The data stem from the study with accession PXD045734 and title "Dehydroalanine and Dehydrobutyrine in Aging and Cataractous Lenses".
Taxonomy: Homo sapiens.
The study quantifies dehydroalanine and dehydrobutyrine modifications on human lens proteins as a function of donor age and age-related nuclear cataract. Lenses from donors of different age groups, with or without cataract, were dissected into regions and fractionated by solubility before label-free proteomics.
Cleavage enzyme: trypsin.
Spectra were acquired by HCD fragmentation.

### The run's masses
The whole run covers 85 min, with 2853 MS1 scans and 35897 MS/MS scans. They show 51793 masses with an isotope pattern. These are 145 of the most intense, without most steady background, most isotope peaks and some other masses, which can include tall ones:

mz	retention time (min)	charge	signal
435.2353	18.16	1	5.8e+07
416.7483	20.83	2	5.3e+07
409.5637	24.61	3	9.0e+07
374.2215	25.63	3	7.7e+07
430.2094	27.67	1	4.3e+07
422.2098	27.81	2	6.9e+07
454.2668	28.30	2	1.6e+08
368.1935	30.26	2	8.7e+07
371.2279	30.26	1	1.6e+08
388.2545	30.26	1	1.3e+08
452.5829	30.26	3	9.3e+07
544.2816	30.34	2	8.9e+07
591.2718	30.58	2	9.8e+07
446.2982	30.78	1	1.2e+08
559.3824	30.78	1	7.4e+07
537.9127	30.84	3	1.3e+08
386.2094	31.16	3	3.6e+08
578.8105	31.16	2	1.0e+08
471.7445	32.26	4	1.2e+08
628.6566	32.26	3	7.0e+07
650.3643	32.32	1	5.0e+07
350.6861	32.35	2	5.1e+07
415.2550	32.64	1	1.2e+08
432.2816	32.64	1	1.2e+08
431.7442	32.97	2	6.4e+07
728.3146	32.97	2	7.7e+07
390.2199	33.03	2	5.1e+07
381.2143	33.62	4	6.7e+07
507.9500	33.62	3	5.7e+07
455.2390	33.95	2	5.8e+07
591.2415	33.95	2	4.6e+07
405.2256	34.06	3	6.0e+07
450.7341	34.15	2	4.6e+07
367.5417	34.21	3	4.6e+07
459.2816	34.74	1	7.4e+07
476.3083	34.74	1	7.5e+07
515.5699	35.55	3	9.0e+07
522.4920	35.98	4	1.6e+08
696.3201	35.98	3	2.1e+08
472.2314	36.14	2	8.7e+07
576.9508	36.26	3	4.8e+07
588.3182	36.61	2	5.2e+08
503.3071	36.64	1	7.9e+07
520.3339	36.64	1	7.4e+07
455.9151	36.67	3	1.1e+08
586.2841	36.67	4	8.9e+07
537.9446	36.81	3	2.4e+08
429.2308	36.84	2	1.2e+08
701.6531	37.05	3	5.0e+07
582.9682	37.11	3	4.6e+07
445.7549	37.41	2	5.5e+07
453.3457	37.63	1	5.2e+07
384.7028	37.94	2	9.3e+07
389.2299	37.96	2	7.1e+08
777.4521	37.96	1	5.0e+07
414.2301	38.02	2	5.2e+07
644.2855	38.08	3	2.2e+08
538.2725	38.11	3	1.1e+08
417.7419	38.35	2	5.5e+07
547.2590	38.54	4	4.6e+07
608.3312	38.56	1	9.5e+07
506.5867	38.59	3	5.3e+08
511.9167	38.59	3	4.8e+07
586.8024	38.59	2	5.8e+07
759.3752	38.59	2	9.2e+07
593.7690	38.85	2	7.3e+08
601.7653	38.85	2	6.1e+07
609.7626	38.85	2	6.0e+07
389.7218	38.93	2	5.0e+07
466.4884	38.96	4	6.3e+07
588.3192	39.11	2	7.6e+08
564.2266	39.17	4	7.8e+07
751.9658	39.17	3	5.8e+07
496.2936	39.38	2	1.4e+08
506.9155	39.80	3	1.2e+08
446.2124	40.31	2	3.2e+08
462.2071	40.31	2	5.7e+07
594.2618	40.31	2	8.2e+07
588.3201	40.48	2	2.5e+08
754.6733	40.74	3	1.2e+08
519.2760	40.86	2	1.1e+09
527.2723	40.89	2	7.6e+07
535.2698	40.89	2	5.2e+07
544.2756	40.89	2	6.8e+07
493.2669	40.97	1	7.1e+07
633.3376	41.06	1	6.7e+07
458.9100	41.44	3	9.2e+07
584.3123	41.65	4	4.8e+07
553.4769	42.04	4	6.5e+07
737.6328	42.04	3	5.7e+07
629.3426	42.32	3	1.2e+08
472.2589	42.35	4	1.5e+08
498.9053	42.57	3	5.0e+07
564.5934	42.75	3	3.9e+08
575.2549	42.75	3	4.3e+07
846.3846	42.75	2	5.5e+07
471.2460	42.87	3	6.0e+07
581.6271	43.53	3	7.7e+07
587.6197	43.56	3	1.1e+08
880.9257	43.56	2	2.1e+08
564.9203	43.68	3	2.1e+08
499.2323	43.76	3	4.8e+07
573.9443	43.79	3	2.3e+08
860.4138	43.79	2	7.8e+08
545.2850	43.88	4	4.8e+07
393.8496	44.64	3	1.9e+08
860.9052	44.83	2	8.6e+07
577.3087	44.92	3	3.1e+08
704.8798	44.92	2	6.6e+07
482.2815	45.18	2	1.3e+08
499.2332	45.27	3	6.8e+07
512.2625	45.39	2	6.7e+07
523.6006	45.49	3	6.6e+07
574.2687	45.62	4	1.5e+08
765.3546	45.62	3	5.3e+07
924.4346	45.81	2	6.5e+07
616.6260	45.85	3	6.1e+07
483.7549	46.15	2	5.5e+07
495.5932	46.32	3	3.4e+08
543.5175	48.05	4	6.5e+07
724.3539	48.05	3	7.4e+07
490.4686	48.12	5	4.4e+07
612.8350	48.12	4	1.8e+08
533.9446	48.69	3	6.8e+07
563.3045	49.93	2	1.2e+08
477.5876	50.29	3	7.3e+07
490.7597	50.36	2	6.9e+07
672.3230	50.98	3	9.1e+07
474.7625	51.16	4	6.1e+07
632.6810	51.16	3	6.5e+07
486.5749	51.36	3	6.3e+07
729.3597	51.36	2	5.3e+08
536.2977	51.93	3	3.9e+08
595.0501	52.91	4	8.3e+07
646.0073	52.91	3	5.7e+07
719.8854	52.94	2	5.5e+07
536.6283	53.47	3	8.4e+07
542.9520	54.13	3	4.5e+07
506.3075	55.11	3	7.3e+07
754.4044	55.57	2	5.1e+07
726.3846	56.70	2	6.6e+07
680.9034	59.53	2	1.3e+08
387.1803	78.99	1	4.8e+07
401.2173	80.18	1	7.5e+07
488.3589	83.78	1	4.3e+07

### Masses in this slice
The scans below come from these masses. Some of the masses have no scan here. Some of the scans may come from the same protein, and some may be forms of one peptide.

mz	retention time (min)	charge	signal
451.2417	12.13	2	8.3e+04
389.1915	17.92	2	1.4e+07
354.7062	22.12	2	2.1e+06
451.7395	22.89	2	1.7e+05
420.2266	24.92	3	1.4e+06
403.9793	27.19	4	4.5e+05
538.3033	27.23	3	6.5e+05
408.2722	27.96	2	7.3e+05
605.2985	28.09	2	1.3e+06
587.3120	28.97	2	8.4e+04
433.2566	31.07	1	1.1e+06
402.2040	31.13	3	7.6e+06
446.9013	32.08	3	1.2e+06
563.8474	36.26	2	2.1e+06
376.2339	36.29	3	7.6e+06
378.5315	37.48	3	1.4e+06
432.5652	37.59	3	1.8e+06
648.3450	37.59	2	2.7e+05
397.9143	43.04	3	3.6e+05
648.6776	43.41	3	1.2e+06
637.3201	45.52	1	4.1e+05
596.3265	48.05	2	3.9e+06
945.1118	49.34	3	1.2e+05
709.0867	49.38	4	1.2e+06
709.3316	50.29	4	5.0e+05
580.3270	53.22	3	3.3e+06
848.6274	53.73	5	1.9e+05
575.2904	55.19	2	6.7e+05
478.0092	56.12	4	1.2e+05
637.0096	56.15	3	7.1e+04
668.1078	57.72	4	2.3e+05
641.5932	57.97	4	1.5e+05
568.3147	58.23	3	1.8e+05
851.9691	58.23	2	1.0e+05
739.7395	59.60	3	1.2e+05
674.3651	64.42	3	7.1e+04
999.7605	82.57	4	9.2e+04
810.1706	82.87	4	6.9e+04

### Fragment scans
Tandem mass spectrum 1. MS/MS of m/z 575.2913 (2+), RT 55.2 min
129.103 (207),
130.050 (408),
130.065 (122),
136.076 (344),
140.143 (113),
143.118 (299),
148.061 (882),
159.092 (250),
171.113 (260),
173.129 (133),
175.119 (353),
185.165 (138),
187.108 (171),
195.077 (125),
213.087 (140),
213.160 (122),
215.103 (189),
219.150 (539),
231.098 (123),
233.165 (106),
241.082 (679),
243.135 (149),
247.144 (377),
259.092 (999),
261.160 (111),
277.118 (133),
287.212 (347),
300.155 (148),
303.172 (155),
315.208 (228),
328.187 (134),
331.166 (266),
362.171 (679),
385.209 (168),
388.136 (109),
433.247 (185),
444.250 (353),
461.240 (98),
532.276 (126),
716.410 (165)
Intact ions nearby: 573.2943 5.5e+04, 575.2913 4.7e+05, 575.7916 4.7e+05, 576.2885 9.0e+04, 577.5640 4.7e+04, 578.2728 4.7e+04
Sequence: FVDVLGLEEE, probability 80%
Assigned peaks: y1-H2O (130.050) | y1 (148.061) | a2 (219.150) | b2 (247.144) | y2-H2O (259.092) | GLE internal (300.155) | DVL internal (328.187) | b3 (362.171) | DVLG internal (385.209) | y3-H2O (388.136) | a4 (433.247) | b4 (461.240)

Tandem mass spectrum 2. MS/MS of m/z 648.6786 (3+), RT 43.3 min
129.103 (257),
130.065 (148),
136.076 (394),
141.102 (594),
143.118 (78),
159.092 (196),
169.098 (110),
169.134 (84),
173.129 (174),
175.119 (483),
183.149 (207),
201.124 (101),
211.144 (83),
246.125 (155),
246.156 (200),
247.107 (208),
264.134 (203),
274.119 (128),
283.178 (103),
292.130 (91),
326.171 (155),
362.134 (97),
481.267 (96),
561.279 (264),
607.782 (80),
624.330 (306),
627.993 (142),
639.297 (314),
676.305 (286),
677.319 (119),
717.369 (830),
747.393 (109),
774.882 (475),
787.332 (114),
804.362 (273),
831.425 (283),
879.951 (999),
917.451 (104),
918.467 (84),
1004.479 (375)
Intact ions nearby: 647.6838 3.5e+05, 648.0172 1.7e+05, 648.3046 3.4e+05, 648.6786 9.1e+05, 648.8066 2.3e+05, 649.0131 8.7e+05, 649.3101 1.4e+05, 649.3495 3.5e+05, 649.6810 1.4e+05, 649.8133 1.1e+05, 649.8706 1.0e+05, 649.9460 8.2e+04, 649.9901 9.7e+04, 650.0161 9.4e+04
Sequence: not identified

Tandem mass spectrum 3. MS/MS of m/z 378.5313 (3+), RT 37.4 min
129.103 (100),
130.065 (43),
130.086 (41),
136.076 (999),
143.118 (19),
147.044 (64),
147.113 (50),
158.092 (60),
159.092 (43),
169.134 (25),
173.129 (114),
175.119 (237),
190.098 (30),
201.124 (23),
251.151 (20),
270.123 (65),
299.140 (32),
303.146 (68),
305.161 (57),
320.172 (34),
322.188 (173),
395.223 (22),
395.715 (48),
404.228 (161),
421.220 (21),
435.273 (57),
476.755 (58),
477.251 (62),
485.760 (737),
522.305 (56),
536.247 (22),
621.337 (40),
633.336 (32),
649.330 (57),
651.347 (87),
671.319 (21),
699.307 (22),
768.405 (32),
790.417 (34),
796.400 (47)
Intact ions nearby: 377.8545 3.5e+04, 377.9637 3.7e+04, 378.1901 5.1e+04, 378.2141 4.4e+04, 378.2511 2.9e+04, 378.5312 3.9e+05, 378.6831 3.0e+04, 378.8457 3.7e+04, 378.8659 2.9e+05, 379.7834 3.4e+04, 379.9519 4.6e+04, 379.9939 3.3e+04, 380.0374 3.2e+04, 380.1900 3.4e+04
Sequence: YRQ[Deamidated]SYIFR, probability 98%
Assigned peaks: immonium Y (136.076) | y1-NH3 (158.092) | y1 (175.119) | b2-NH3 (303.146) | y2-NH3 (305.161) | b2 (320.172) | y2 (322.188) | a3 (421.220) | y3 (435.273) | y7-H2O^2 (476.755) | y7-NH3^2 (477.251) | y7^2 (485.760) | b4 (536.247) | a5 (671.319) | b5 (699.307) | y6-H2O (796.400)

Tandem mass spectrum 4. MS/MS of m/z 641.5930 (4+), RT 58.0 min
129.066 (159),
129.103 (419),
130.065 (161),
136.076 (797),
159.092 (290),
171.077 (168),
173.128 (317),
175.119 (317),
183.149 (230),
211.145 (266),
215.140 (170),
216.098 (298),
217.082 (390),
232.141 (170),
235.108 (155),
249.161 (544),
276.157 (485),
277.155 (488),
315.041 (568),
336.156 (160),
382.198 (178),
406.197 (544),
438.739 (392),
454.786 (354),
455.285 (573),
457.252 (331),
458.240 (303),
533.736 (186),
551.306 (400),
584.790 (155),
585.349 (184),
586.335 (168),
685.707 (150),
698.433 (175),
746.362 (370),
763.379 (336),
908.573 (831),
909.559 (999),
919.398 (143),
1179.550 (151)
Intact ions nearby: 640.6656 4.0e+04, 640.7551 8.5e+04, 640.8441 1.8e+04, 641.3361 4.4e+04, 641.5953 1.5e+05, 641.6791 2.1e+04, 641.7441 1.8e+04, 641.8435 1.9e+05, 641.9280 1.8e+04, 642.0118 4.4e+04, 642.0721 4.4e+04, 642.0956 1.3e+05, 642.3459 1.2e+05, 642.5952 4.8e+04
Sequence: TN[Deamidated]FFGTRDVC[Carbamidomethyl]TELLPLIKPQGR, probability 60%; alternatively TNFFGTRDVC[Carbamidomethyl]TELLPLIKPQGR isolated at M+1, probability 20%; alternatively TNFFGTRDVC[Carbamidomethyl]TELLPLIKPQ[Deamidated]GR, probability 5%
Assigned peaks (first sequence): y1 (175.119) | b2 (217.082) | y2 (232.141) | a3 (336.156) | y8^2 (454.786) | y4 (457.252) | y5 (585.349) | y6 (698.433) | y8 (908.573)

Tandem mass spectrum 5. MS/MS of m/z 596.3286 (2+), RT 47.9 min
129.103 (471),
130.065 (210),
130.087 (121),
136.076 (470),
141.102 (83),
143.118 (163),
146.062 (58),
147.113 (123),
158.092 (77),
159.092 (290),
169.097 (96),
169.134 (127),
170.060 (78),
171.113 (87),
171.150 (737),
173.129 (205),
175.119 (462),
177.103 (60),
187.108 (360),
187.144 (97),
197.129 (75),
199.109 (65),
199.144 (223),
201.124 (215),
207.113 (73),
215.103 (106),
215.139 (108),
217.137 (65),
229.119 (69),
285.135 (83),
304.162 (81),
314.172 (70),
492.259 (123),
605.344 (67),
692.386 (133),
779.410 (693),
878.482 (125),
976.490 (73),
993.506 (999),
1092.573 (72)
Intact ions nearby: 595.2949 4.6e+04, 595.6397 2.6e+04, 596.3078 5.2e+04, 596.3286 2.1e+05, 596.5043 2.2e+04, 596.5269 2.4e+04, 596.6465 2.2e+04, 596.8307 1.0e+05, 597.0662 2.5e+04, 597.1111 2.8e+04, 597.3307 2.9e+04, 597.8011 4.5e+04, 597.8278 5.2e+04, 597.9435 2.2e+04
Sequence: none found

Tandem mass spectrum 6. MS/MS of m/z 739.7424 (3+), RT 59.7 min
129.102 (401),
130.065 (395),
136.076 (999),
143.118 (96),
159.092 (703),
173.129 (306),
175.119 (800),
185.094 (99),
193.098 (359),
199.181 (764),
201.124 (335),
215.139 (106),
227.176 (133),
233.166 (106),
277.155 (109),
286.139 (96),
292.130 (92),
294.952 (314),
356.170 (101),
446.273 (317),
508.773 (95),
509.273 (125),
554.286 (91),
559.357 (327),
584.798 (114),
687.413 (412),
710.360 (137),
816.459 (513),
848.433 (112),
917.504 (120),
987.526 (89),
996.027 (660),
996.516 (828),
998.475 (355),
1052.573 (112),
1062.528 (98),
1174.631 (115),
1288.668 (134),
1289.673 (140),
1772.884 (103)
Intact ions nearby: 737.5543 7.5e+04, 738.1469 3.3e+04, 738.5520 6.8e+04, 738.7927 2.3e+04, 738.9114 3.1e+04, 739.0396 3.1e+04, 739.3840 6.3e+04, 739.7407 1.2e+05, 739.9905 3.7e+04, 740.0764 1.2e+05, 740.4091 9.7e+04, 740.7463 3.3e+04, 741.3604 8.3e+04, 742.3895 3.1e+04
Sequence: IIYIREQ[Deamidated]WANLEQLSAIR, probability 95%
Assigned peaks: immonium Y (136.076) | immonium W (159.092) | LS-CO internal (173.129) | y1 (175.119) | a2 (199.181) | LS internal (201.124) | b2 (227.176) | IY internal (277.155) | y4 (446.273) | y5 (559.357) | y6 (687.413) | y7 (816.459) | b7 (917.504) | y16^2 (996.027) | y17^2 (1052.573) | b9 (1174.631) | b10 (1288.668) | b10 M+1 (1289.673)

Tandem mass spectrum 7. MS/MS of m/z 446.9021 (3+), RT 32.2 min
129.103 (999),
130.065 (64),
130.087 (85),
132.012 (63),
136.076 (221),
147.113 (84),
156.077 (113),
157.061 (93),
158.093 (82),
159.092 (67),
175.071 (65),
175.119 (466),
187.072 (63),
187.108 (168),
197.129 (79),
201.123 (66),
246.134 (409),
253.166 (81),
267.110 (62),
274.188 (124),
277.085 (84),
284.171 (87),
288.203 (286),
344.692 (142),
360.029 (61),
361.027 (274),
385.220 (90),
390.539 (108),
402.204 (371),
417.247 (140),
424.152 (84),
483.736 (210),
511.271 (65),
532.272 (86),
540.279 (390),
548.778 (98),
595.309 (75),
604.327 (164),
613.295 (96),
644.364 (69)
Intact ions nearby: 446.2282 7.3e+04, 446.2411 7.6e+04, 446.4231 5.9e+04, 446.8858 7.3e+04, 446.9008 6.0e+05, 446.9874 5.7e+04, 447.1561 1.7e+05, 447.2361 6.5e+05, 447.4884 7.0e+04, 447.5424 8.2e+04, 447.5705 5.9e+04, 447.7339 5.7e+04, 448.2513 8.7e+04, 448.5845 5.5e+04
Sequence: MKIYDRDELR, probability 99%
Assigned peaks: immonium Y (136.076) | y1-NH3 (158.093) | y1 (175.119) | y2 (288.203) | y5^2 (344.692) | y6^2 (402.204) | y3 (417.247) | y7^2 (483.736) | y4 (532.272) | y8^2 (540.279) | y9^2 (604.327)

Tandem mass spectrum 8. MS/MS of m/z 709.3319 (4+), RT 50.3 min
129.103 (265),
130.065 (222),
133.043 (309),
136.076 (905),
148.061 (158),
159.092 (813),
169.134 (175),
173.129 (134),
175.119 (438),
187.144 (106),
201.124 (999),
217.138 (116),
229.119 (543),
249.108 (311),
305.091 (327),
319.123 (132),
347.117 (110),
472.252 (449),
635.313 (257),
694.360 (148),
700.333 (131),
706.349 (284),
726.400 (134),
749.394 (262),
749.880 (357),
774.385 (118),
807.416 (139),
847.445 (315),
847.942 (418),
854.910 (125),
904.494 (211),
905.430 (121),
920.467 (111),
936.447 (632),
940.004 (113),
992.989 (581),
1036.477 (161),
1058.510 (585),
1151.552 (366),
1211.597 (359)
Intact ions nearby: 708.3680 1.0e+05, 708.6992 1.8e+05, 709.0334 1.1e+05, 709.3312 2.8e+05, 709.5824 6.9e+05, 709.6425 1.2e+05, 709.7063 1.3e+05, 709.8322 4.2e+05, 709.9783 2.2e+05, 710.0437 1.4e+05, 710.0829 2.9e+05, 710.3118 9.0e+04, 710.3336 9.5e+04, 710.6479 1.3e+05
Sequence: VESGC[Carbamidomethyl]WMIYERPN[Deamidated]YQGHQYFLR, probability 80%; alternatively VESGC[Carbamidomethyl]WMIYERPNYQ[Deamidated]GHQYFLR, probability 5%
Too few site-determining ions to place the modification firmly.
Assigned peaks (first sequence): immonium C(cam) (133.043) | immonium Y (136.076) | immonium W (159.092) | y1 (175.119) | a2 (201.124) | b2 (229.119) | SGC[Carbamidomethyl] internal (305.091) | C[Carbamidomethyl]W-CO internal (319.123) | C[Carbamidomethyl]W internal (347.117) | y5 (726.400) | y13^2 (854.910) | y7 (920.467) | y14^2 (936.447) | y15^2 (992.989) | y16^2 (1058.510) | y17^2 (1151.552) | y9 (1211.597)

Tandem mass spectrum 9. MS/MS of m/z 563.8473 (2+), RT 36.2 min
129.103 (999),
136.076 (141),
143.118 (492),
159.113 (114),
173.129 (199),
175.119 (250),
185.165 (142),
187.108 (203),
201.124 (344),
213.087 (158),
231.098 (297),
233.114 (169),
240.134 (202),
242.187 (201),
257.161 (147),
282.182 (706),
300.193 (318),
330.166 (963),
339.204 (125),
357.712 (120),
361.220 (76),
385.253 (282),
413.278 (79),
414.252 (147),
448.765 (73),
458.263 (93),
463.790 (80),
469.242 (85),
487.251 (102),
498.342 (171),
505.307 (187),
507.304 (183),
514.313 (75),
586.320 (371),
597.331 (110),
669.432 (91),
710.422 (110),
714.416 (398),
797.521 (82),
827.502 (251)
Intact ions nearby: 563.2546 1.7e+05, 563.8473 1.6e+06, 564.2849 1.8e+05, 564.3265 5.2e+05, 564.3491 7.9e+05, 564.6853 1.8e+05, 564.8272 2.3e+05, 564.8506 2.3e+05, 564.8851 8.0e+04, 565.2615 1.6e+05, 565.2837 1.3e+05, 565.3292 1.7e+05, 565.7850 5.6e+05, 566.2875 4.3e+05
Sequence: LSVLKGAKPDV, probability 99%
Assigned peaks: SV-CO internal (159.113) | a2 (173.129) | SV internal (187.108) | b2 (201.124) | PD internal (213.087) | y2 (233.114) | LK internal (242.187) | KGA internal (257.161) | b3-H2O (282.182) | b3 (300.193) | y3 (330.166) | y7^2 (357.712) | b4 (413.278) | y8^2 (414.252) | y4 (458.263) | y9^2 (463.790) | b10^2 (505.307) | y10^2 (507.304) | y6 (586.320) | b7 (669.432) | y7 (714.416) | b8 (797.521) | y8 (827.502)

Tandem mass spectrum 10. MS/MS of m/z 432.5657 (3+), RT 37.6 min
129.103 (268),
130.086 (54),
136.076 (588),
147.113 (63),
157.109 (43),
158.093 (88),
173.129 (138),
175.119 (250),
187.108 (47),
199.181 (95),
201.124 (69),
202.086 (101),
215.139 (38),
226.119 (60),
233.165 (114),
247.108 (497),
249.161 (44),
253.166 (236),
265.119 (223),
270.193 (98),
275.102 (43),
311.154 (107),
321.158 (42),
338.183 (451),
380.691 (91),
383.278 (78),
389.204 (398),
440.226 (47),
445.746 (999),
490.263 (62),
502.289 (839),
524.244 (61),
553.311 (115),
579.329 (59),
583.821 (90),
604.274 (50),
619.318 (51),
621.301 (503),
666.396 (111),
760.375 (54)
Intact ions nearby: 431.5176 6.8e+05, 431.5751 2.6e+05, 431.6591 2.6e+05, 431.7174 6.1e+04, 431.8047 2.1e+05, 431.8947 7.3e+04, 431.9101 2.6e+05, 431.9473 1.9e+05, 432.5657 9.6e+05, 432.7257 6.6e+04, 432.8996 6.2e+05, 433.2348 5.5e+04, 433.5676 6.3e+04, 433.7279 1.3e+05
Sequence: Q[Deamidated]YLLRPGEYR, probability 95%
Assigned peaks: immonium Y (136.076) | y1-H2O (157.109) | y1-NH3 (158.093) | y1 (175.119) | a2 (265.119) | LR internal (270.193) | b2-H2O (275.102) | y5^2 (311.154) | y2-NH3 (321.158) | y2 (338.183) | y6-NH3^2 (380.691) | LLR internal (383.278) | y6^2 (389.204) | RPGE internal (440.226) | y7^2 (445.746) | y8^2 (502.289) | y4 (524.244) | y9^2 (583.821) | y5-NH3 (604.274) | y5 (621.301) | y6-NH3 (760.375)

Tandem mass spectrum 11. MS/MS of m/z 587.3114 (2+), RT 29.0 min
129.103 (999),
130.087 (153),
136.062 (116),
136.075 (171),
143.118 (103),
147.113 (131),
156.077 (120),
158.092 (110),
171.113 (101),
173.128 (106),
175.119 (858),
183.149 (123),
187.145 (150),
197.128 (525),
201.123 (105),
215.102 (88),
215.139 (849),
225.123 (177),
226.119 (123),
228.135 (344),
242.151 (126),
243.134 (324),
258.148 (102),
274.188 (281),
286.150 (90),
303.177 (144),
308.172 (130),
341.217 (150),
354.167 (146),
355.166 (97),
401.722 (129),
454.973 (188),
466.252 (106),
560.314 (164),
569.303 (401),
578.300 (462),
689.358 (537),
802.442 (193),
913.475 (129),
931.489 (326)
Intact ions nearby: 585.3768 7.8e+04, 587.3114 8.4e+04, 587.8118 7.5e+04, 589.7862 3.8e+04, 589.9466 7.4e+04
Sequence: ELELQ[Deamidated]KEQR, probability 99%
Assigned peaks: y1-NH3 (158.092) | y1 (175.119) | a2 (215.139) | b2-H2O (225.123) | b2 (243.134) | y2-NH3 (286.150) | y2 (303.177) | b3-H2O (354.167) | y6^2 (401.722) | y4 (560.314) | parent-H2O^2 (578.300) | y5 (689.358) | y6 (802.442) | y7-H2O (913.475) | y7 (931.489)

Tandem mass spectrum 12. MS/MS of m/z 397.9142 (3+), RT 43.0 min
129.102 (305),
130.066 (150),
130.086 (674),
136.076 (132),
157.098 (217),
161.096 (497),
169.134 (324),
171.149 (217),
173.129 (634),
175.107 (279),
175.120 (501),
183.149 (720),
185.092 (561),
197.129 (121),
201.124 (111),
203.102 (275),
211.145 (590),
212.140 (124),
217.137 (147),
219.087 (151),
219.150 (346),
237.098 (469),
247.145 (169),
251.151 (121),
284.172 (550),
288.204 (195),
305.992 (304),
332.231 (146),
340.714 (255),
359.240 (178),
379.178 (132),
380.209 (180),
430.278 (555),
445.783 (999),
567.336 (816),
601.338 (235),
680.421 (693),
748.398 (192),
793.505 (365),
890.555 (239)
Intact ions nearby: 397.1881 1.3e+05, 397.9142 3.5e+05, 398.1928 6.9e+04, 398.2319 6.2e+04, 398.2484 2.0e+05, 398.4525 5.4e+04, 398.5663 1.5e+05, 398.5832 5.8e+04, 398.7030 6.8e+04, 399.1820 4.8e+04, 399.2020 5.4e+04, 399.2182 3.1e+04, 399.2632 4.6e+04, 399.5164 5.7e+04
Sequence: TTVPLLHAAIR, probability 99%
Assigned peaks: VP-CO internal (169.134) | TV-CO internal (173.129) | a2 (175.107) | y1 (175.120) | PL-CO internal (183.149) | b2-H2O (185.092) | VP internal (197.129) | TV internal (201.124) | b2 (203.102) | PL internal (211.145) | LH internal (251.151) | y5^2 (284.172) | y2 (288.204) | y6^2 (340.714) | y3 (359.240) | y4 (430.278) | y8^2 (445.783) | y5 (567.336) | y6 (680.421) | y7 (793.505) | y8 (890.555)

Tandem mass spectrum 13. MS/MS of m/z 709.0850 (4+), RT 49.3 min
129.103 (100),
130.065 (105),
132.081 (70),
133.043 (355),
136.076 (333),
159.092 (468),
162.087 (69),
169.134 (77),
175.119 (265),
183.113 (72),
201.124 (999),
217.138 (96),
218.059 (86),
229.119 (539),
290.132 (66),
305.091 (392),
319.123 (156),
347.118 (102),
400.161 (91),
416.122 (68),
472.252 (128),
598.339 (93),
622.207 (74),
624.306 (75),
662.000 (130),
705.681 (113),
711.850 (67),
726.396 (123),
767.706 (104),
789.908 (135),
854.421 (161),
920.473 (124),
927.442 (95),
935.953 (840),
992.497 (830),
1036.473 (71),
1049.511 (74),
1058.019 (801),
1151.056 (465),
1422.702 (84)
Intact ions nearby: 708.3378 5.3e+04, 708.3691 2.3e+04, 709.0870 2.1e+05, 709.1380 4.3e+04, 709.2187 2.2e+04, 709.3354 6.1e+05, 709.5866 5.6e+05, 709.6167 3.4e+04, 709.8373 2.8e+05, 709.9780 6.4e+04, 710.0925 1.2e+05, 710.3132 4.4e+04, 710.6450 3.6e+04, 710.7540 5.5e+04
Sequence: VESGC[Carbamidomethyl]WMIYERPNYQGHQYFLR, probability 99%
Assigned peaks: immonium C(cam) (133.043) | immonium Y (136.076) | immonium W (159.092) | y1 (175.119) | a2 (201.124) | GC[Carbamidomethyl] internal (218.059) | b2 (229.119) | SGC[Carbamidomethyl] internal (305.091) | C[Carbamidomethyl]W-CO internal (319.123) | C[Carbamidomethyl]W internal (347.118) | y4 (598.339) | y14^3 (624.306) | y15^3 (662.000) | y16^3 (705.681) | y11^2 (711.850) | y5 (726.396) | y17^3 (767.706) | y12^2 (789.908) | y13^2 (854.421) | y7 (920.473) | y14-NH3^2 (927.442) | y14^2 (935.953) | y15^2 (992.497) | y16-NH3^2 (1049.511) | y16^2 (1058.019) | y17^2 (1151.056) | y11 (1422.702)

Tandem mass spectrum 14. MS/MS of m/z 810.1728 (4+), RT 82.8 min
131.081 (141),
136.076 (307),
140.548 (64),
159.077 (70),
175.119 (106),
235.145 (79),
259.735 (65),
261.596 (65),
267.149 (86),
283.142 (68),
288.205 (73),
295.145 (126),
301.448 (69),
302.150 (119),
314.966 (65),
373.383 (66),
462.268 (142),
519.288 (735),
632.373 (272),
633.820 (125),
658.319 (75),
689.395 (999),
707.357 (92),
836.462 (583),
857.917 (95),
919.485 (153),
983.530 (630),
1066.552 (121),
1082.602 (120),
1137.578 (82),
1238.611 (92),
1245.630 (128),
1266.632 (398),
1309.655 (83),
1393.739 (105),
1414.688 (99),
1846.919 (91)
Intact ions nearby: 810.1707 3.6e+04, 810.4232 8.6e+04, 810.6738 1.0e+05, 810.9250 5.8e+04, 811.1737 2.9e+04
Sequence: SASFWRAIFAEFFATLFYVFFGLGSSLR, probability 99%
Assigned peaks: a2 (131.081) | immonium Y (136.076) | b2 (159.077) | y1 (175.119) | FF-CO internal (267.149) | y2 (288.205) | FF internal (295.145) | y4 (462.268) | y5 (519.288) | y6 (632.373) | b11^2 (633.820) | y7 (689.395) | b12^2 (707.357) | y8 (836.462) | b15-H2O^2 (857.917) | b8 (919.485) | y9 (983.530) | b9 (1066.552) | y10 (1082.602) | b10 (1137.578) | b11 (1266.632)

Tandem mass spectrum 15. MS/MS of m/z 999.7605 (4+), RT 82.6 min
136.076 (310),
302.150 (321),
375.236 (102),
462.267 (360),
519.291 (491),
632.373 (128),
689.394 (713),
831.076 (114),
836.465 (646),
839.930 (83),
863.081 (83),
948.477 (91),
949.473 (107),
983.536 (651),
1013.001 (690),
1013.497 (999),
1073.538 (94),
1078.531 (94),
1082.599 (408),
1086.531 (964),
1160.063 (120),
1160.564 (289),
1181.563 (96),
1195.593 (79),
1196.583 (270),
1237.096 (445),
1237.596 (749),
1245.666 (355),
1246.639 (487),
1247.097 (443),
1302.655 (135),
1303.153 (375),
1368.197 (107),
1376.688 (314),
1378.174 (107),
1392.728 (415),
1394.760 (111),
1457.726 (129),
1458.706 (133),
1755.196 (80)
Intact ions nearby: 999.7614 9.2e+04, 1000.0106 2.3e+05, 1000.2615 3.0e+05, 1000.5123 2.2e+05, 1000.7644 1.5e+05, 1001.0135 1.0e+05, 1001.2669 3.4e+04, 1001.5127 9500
Sequence: no reliable match

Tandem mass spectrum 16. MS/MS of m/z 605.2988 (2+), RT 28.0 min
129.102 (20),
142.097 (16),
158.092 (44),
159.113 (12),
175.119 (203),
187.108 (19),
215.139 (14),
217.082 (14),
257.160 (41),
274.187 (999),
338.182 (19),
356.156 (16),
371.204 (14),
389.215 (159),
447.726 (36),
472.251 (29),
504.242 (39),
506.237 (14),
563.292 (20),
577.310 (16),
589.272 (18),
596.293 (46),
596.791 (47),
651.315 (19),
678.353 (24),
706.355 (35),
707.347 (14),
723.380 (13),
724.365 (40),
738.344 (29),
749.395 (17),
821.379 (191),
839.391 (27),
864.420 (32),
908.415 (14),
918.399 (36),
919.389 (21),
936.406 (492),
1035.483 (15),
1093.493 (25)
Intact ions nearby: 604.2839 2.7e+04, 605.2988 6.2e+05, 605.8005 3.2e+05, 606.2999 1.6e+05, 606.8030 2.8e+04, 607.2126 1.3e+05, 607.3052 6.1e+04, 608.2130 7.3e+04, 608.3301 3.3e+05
Sequence: no reliable match

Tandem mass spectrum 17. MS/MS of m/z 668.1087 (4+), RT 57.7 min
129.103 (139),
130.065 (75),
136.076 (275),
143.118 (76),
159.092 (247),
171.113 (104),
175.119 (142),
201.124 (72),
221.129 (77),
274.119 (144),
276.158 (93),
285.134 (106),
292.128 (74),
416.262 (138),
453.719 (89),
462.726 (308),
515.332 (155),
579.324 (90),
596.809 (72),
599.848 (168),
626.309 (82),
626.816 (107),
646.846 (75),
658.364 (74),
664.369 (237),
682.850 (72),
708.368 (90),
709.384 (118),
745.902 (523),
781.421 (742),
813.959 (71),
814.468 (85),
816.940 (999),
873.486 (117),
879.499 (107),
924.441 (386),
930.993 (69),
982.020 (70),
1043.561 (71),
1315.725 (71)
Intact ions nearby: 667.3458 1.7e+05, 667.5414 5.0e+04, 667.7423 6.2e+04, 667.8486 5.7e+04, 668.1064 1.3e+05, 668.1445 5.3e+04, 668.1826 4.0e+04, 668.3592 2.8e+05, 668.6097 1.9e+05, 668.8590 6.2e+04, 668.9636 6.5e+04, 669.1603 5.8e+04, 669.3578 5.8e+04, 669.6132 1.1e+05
Sequence: KHEAIETDIAAYEERVQ[Deamidated]AVVAVAR, probability 95%
Assigned peaks: immonium Y (136.076) | AV-CO internal (143.118) | AV internal (171.113) | y1 (175.119) | y4 (416.262) | b8-H2O^2 (453.719) | b8^2 (462.726) | y5 (515.332) | b5 (579.324) | y11^2 (599.848) | y12^2 (664.369) | b6 (708.368) | y13^2 (745.902) | y14^2 (781.421) | y15^2 (816.940) | y16^2 (873.486) | b8 (924.441) | y17^2 (930.993)

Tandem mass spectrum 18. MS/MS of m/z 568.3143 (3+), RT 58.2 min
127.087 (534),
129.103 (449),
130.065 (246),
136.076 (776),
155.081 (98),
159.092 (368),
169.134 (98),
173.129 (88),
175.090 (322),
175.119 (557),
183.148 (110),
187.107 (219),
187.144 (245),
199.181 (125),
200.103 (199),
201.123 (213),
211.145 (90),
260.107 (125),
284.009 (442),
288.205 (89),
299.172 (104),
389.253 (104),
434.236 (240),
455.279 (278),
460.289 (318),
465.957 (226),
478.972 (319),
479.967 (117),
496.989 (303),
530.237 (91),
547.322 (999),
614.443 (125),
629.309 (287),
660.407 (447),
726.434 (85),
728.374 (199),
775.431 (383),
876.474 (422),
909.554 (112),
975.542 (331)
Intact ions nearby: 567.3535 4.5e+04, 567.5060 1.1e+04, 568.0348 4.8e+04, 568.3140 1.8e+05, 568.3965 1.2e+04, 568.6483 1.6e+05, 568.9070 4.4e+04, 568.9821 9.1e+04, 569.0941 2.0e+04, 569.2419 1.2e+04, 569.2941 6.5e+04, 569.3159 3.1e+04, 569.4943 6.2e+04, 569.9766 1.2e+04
Sequence: AMGAAQVVVTDLSATRL, probability 99%
Assigned peaks: a2 (175.090) | GAA internal (200.103) | b3 (260.107) | y2 (288.205) | AQV internal (299.172) | y3 (389.253) | y4 (460.289) | b6 (530.237) | y5 (547.322) | b7 (629.309) | y6 (660.407) | b8 (728.374) | y7 (775.431) | y8 (876.474) | y9 (975.542)

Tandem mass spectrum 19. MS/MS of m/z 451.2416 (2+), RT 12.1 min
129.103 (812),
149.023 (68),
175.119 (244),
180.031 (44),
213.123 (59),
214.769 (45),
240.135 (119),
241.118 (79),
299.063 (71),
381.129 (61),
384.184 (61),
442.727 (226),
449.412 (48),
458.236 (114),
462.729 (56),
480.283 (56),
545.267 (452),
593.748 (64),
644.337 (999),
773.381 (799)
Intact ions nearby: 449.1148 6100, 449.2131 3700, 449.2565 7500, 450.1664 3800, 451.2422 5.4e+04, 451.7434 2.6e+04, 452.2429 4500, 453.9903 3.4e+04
Sequence: KEDPGSLR, probability 85%
Assigned peaks: y1 (175.119) | b2-H2O (240.135) | b2-NH3 (241.118) | parent-NH3^2 (442.727) | y6 (644.337) | y7 (773.381)

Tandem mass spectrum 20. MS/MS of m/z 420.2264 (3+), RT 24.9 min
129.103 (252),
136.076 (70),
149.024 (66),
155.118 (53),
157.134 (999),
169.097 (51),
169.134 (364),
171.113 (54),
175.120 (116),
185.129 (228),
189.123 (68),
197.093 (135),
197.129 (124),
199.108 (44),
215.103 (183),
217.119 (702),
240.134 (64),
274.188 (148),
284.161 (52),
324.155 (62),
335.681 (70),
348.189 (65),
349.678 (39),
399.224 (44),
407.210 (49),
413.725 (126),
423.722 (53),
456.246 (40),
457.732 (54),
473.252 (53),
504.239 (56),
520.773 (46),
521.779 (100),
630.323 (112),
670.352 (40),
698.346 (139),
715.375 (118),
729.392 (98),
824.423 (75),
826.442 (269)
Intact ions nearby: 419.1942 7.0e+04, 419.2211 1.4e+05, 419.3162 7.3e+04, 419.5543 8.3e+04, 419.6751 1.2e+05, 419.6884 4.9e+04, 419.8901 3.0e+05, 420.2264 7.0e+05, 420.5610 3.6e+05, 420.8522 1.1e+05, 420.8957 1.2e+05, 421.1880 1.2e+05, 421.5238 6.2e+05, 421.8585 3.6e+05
Sequence: AIEARHASLM[Dioxidation]K, probability 35%
Assigned peaks: y1-H2O (129.103) | a2 (157.134) | b2 (185.129) | y8^2 (473.252)

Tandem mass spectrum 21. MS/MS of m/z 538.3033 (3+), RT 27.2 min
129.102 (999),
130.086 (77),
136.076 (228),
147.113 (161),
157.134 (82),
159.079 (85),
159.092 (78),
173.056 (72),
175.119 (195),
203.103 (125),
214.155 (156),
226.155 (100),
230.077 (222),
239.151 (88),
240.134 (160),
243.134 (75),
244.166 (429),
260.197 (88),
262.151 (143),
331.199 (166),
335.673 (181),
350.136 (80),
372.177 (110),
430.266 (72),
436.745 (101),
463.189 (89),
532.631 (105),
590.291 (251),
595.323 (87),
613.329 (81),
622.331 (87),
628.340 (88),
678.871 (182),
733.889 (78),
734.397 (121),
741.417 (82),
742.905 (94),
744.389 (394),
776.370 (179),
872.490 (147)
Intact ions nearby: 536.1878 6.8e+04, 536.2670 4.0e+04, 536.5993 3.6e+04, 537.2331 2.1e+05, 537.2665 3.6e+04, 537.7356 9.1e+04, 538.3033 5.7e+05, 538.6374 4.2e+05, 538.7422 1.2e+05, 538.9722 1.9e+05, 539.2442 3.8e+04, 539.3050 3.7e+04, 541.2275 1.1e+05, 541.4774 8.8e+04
Sequence: KQIEELKGQEVSPK, probability 99%
Assigned peaks: y1-H2O (129.102) | y1-NH3 (130.086) | y1 (147.113) | y2-H2O (226.155) | b2-H2O (239.151) | b2-NH3 (240.134) | IE internal (243.134) | y2 (244.166) | y3 (331.199) | y6-NH3^2 (335.673) | IEE internal (372.177) | y4 (430.266) | y8^2 (436.745) | parent-NH3^3 (532.631) | y11-H2O^2 (613.329) | y11^2 (622.331) | b5 (628.340) | y12^2 (678.871) | b13^2 (733.889) | y13-NH3^2 (734.397) | b6 (741.417) | y13^2 (742.905) | y7 (744.389) | y8 (872.490)

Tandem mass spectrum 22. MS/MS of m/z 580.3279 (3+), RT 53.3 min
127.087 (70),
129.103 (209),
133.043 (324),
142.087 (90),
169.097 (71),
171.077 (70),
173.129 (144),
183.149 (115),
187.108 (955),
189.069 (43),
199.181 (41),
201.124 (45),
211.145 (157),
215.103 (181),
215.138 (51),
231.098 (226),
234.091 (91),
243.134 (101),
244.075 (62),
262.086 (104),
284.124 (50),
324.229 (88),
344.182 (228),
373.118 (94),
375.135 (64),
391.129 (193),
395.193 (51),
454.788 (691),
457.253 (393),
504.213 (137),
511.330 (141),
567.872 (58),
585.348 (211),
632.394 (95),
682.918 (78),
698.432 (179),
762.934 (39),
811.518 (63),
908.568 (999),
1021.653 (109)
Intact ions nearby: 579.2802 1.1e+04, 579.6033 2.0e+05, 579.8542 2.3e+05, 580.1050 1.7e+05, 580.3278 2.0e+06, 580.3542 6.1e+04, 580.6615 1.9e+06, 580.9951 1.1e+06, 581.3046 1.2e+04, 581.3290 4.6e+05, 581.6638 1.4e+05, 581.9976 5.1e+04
Sequence: DVC[Carbamidomethyl]TELLPLIKPQGR, probability 99%
Assigned peaks: immonium C(cam) (133.043) | LP-CO internal (183.149) | a2 (187.108) | LP internal (211.145) | b2 (215.103) | EL-CO internal (215.138) | TE internal (231.098) | C[Carbamidomethyl]T-CO internal (234.091) | EL internal (243.134) | C[Carbamidomethyl]T-H2O internal (244.075) | C[Carbamidomethyl]T internal (262.086) | LLP internal (324.229) | TEL internal (344.182) | C[Carbamidomethyl]TE-H2O internal (373.118) | b3 (375.135) | C[Carbamidomethyl]TE internal (391.129) | y8^2 (454.788) | y4 (457.253) | C[Carbamidomethyl]TEL internal (504.213) | y9^2 (511.330) | y10^2 (567.872) | y5 (585.348) | y11^2 (632.394) | y12^2 (682.918) | y6 (698.432) | y13^2 (762.934) | y7 (811.518) | y8 (908.568) | y9 (1021.653)

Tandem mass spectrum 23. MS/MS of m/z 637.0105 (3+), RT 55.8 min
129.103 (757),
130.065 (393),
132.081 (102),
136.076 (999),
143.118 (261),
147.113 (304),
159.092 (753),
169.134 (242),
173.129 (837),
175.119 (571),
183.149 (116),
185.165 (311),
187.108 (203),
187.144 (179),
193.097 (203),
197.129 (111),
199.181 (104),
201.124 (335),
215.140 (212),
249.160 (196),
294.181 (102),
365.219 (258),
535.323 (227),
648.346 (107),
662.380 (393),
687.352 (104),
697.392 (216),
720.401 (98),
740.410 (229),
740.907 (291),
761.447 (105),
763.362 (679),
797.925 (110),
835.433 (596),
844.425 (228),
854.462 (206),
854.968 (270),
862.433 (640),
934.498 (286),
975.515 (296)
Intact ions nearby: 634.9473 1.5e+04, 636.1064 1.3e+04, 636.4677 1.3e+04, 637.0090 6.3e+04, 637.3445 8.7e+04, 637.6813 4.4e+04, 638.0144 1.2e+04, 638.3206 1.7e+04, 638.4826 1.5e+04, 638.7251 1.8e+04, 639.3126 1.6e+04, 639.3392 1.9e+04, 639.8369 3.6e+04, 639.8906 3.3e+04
Sequence: KEYGGLN[Deamidated]VLVN[Deamidated]NAAVAFK, probability 90%; alternatively KEYGGLN[Deamidated]VLVNN[Deamidated]AAVAFK, probability 5%
Too few site-determining ions to place the modification firmly.
Assigned peaks (first sequence): y1-H2O (129.103) | immonium Y (136.076) | y1 (147.113) | y2 (294.181) | y3 (365.219) | y5 (535.323) | y7 (720.401) | b7 (763.362) | y8 (835.433) | b8-H2O (844.425) | b8 (862.433) | y9 (934.498) | b9 (975.515)

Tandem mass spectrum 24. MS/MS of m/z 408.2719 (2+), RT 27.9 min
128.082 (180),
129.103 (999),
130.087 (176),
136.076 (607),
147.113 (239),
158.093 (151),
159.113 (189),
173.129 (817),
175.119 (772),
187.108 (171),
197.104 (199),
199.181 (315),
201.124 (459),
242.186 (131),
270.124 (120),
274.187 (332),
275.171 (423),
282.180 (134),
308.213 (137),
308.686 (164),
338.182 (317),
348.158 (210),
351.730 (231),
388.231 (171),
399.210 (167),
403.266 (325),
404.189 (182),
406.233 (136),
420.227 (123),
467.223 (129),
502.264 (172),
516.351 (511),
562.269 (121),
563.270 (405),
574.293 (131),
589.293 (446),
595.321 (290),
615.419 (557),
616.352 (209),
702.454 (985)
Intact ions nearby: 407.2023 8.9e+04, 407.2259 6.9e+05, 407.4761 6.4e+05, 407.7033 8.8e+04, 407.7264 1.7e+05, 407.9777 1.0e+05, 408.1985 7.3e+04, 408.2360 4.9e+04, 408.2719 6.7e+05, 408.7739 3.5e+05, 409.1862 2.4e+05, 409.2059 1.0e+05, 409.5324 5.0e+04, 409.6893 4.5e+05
Against scan 9, the neutral mass is about 311.15 Da lighter. Recurring here: that scan's b2. Shifted by that mass, divided by the ion's charge: scan 9's y4 to 147.113 (y1 here), y6 to 275.171 (y3 here), y7 to 403.266 (y4 here), y8 to 516.351 (y5 here), y9^2 to 308.213 (y6^2 here).
Sequence: LSVLKGAK, probability 99%
Assigned peaks: y1-H2O (129.103) | y1-NH3 (130.087) | y1 (147.113) | a2 (173.129) | b2 (201.124) | y3 (275.171) | b3-H2O (282.180) | y6^2 (308.213) | y7^2 (351.730) | y4 (403.266) | y5 (516.351) | y6 (615.419) | y7 (702.454)

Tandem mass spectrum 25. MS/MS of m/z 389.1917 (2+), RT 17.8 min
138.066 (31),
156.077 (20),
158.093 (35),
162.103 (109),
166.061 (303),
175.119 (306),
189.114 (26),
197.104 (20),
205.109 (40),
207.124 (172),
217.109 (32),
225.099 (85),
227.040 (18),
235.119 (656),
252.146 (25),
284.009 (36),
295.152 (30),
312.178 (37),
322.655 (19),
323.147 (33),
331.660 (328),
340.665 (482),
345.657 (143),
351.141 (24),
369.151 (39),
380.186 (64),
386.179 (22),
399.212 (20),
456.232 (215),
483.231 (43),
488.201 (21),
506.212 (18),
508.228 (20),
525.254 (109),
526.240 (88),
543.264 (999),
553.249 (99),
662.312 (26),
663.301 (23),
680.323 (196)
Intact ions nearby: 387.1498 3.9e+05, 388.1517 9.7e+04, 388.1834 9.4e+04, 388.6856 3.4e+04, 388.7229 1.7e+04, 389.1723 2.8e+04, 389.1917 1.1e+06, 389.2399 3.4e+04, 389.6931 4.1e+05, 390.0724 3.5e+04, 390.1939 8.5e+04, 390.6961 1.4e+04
Sequence: PHGSSHR, probability 75%
Assigned peaks: y1-NH3 (158.093) | y1 (175.119) | SH-CO internal (197.104) | a2 (207.124) | b2-H2O (217.109) | SH internal (225.099) | b2 (235.119) | y2-NH3 (295.152) | y2 (312.178) | y6-H2O^2 (331.660) | y6^2 (340.665) | HGSS internal (369.151) | parent-H2O^2 (380.186) | y3 (399.212) | y5-H2O (525.254) | y5-NH3 (526.240) | y5 (543.264) | y6-H2O (662.312) | y6-NH3 (663.301) | y6 (680.323)

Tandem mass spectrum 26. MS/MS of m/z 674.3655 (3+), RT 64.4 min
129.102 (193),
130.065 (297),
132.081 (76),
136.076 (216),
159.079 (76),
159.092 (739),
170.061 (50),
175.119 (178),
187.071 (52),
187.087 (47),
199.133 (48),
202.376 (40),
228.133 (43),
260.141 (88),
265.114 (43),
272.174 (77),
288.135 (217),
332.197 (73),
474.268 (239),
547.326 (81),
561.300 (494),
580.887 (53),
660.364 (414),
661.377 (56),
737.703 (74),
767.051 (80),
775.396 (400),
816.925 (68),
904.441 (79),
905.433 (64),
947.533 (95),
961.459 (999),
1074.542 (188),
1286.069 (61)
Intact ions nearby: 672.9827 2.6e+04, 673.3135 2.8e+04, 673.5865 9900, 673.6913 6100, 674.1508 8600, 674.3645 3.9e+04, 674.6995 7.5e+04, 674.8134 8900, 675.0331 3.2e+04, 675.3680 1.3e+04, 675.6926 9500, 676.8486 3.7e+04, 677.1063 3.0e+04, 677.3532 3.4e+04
Sequence: SKFALITWIGEN[Deamidated]VSGLQ[Deamidated]R, probability 98%
Assigned peaks: immonium W (159.092) | y1 (175.119) | GE internal (187.071) | TW-CO internal (260.141) | TW internal (288.135) | FAL internal (332.197) | y4 (474.268) | b5 (547.326) | y5 (561.300) | y6 (660.364) | y7 (775.396) | y8 (904.441) | b8 (947.533) | y9 (961.459) | y10 (1074.542)

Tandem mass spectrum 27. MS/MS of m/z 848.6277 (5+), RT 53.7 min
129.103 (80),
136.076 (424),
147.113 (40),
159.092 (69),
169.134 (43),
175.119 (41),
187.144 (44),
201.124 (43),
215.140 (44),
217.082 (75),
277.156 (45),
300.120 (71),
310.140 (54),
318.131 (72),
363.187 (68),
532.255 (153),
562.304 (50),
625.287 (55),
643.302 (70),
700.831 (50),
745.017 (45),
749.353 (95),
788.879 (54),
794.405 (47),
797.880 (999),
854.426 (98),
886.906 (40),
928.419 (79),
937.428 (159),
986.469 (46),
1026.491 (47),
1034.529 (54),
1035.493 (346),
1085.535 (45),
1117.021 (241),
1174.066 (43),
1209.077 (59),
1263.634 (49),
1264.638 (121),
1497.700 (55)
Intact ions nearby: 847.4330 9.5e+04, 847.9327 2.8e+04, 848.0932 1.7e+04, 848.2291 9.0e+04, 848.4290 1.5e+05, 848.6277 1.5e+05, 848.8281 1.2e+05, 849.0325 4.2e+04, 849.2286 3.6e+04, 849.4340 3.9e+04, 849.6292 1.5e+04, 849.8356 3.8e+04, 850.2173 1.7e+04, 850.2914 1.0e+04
Sequence: no peptide assigned

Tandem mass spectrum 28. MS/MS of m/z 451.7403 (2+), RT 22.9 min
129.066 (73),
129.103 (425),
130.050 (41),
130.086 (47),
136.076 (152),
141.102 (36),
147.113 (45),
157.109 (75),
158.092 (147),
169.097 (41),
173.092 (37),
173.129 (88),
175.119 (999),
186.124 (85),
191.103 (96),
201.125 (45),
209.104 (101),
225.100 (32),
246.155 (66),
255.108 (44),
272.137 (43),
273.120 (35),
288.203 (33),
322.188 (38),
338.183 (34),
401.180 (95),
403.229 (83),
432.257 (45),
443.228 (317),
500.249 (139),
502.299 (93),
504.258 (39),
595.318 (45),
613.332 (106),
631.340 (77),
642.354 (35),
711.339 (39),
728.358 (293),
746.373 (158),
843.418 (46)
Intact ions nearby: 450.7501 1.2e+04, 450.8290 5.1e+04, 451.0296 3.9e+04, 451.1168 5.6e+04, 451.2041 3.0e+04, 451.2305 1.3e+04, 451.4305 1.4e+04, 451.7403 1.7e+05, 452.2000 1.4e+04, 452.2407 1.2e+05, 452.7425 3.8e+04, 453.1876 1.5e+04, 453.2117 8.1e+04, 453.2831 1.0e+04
Sequence: RN[Deamidated]EVLDR, probability 99%
Assigned peaks: y1-H2O (157.109) | y1-NH3 (158.092) | y1 (175.119) | b2-NH3 (255.108) | b2 (272.137) | y2-NH3 (273.120) | b3 (401.180) | y3 (403.229) | parent-NH3^2 (443.228) | b4 (500.249) | y4 (502.299) | b5-H2O (595.318) | b5 (613.332) | y5 (631.340) | b6-NH3 (711.339) | b6 (728.358) | y6 (746.373)

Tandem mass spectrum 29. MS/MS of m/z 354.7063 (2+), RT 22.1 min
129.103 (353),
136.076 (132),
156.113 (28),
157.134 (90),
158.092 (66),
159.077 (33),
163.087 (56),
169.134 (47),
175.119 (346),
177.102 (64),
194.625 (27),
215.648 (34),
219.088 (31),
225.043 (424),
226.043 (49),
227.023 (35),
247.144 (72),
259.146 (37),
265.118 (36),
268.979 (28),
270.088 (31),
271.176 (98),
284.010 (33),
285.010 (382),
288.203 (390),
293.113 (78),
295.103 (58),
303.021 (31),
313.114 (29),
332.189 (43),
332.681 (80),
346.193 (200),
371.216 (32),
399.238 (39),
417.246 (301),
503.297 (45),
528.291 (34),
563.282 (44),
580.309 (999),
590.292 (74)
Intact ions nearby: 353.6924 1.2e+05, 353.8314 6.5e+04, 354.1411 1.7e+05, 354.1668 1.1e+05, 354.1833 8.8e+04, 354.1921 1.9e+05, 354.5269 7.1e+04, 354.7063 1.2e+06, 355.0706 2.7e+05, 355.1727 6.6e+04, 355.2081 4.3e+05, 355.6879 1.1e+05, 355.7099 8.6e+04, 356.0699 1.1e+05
Sequence: no confident match

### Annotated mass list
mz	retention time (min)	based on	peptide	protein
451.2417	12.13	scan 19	KEDPGSLR	-
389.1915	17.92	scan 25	PHGSSHR (uncertain)	-
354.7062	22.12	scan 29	not assigned	-
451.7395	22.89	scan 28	RN[Deamidated]EVLDR	SPTAN1
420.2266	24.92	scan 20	AIEARHASLM[Dioxidation]K (only a guess)	SPTAN1, if the peptide is right
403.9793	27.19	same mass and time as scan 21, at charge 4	KQIEELKGQEVSPK	UCHL1
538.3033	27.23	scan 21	KQIEELKGQEVSPK	UCHL1
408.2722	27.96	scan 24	LSVLKGAK	MIP
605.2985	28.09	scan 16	not assigned	-
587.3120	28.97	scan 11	ELELQ[Deamidated]KEQR	SPTAN1
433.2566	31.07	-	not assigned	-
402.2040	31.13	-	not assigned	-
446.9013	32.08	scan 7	MKIYDRDELR	CRYGB
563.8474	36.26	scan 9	LSVLKGAKPDV	MIP
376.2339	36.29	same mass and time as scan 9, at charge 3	LSVLKGAKPDV	MIP
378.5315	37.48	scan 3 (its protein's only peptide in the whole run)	YRQ[Deamidated]SYIFR	LEKR1 (rests on one peptide)
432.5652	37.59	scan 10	Q[Deamidated]YLLRPGEYR	CRYGB
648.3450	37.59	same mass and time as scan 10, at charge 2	Q[Deamidated]YLLRPGEYR	CRYGB
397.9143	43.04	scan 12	TTVPLLHAAIR	SORD
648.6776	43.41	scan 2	not assigned	-
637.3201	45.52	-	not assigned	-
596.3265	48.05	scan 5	not assigned	-
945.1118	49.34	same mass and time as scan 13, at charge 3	VESGC[Carbamidomethyl]WMIYERPNYQGHQYFLR	CRYGB
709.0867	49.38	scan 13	VESGC[Carbamidomethyl]WMIYERPNYQGHQYFLR	CRYGB
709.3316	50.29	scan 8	VESGC[Carbamidomethyl]WMIYERPN[Deamidated]YQGHQYFLR (site uncertain)	CRYGB
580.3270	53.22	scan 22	DVC[Carbamidomethyl]TELLPLIKPQGR	CBR1
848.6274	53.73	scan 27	not assigned	-
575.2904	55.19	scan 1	FVDVLGLEEE (uncertain)	UCHL1, if the peptide is right
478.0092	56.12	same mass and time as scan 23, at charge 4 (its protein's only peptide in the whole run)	KEYGGLN[Deamidated]VLVN[Deamidated]NAAVAFK (site uncertain)	CBR3 (rests on one peptide)
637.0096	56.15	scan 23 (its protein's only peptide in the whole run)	KEYGGLN[Deamidated]VLVN[Deamidated]NAAVAFK (site uncertain)	CBR3 (rests on one peptide)
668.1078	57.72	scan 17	KHEAIETDIAAYEERVQ[Deamidated]AVVAVAR	SPTBN1
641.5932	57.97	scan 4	TN[Deamidated]FFGTRDVC[Carbamidomethyl]TELLPLIKPQGR (modification uncertain)	CBR1
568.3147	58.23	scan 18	AMGAAQVVVTDLSATRL	SORD
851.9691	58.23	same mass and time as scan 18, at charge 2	AMGAAQVVVTDLSATRL	SORD
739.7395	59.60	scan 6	IIYIREQ[Deamidated]WANLEQLSAIR	SPTBN1
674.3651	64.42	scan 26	SKFALITWIGEN[Deamidated]VSGLQ[Deamidated]R	COTL1
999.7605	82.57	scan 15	not assigned	-
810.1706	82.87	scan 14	SASFWRAIFAEFFATLFYVFFGLGSSLR	MIP

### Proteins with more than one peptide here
- Scans 4 and 22: 2 peptides of Carbonyl reductase [NADPH] 1 (CBR1, P16152). These scans cover residues 113-134 of its 277 residues.
- Scans 6 and 17: 2 peptides of Spectrin beta chain, non-erythrocytic 1 (SPTBN1, Q01082). These scans cover residues 463-486 and 719-736 of its 2364 residues.
- Scans 7, 8, 10 and 13: 3 peptides of Gamma-crystallin B (CRYGB, P07316). These scans cover residues 38-59, 91-100 and 144-153 of its 175 residues.
- Scans 9, 14 and 24: 3 peptides of Lens fiber major intrinsic protein (MIP, P30301). These scans cover residues 6-33 and 234-244 of its 263 residues.
- Scans 11 and 28: 2 peptides of Spectrin alpha chain, non-erythrocytic 1 (SPTAN1, Q13813). These scans cover residues 1526-1532 and 2190-2198 of its 2472 residues. Scan 20 may belong here too.
- Scans 12 and 18: 2 peptides of Sorbitol dehydrogenase (SORD, Q00796). These scans cover residues 194-210 and 280-290 of its 357 residues.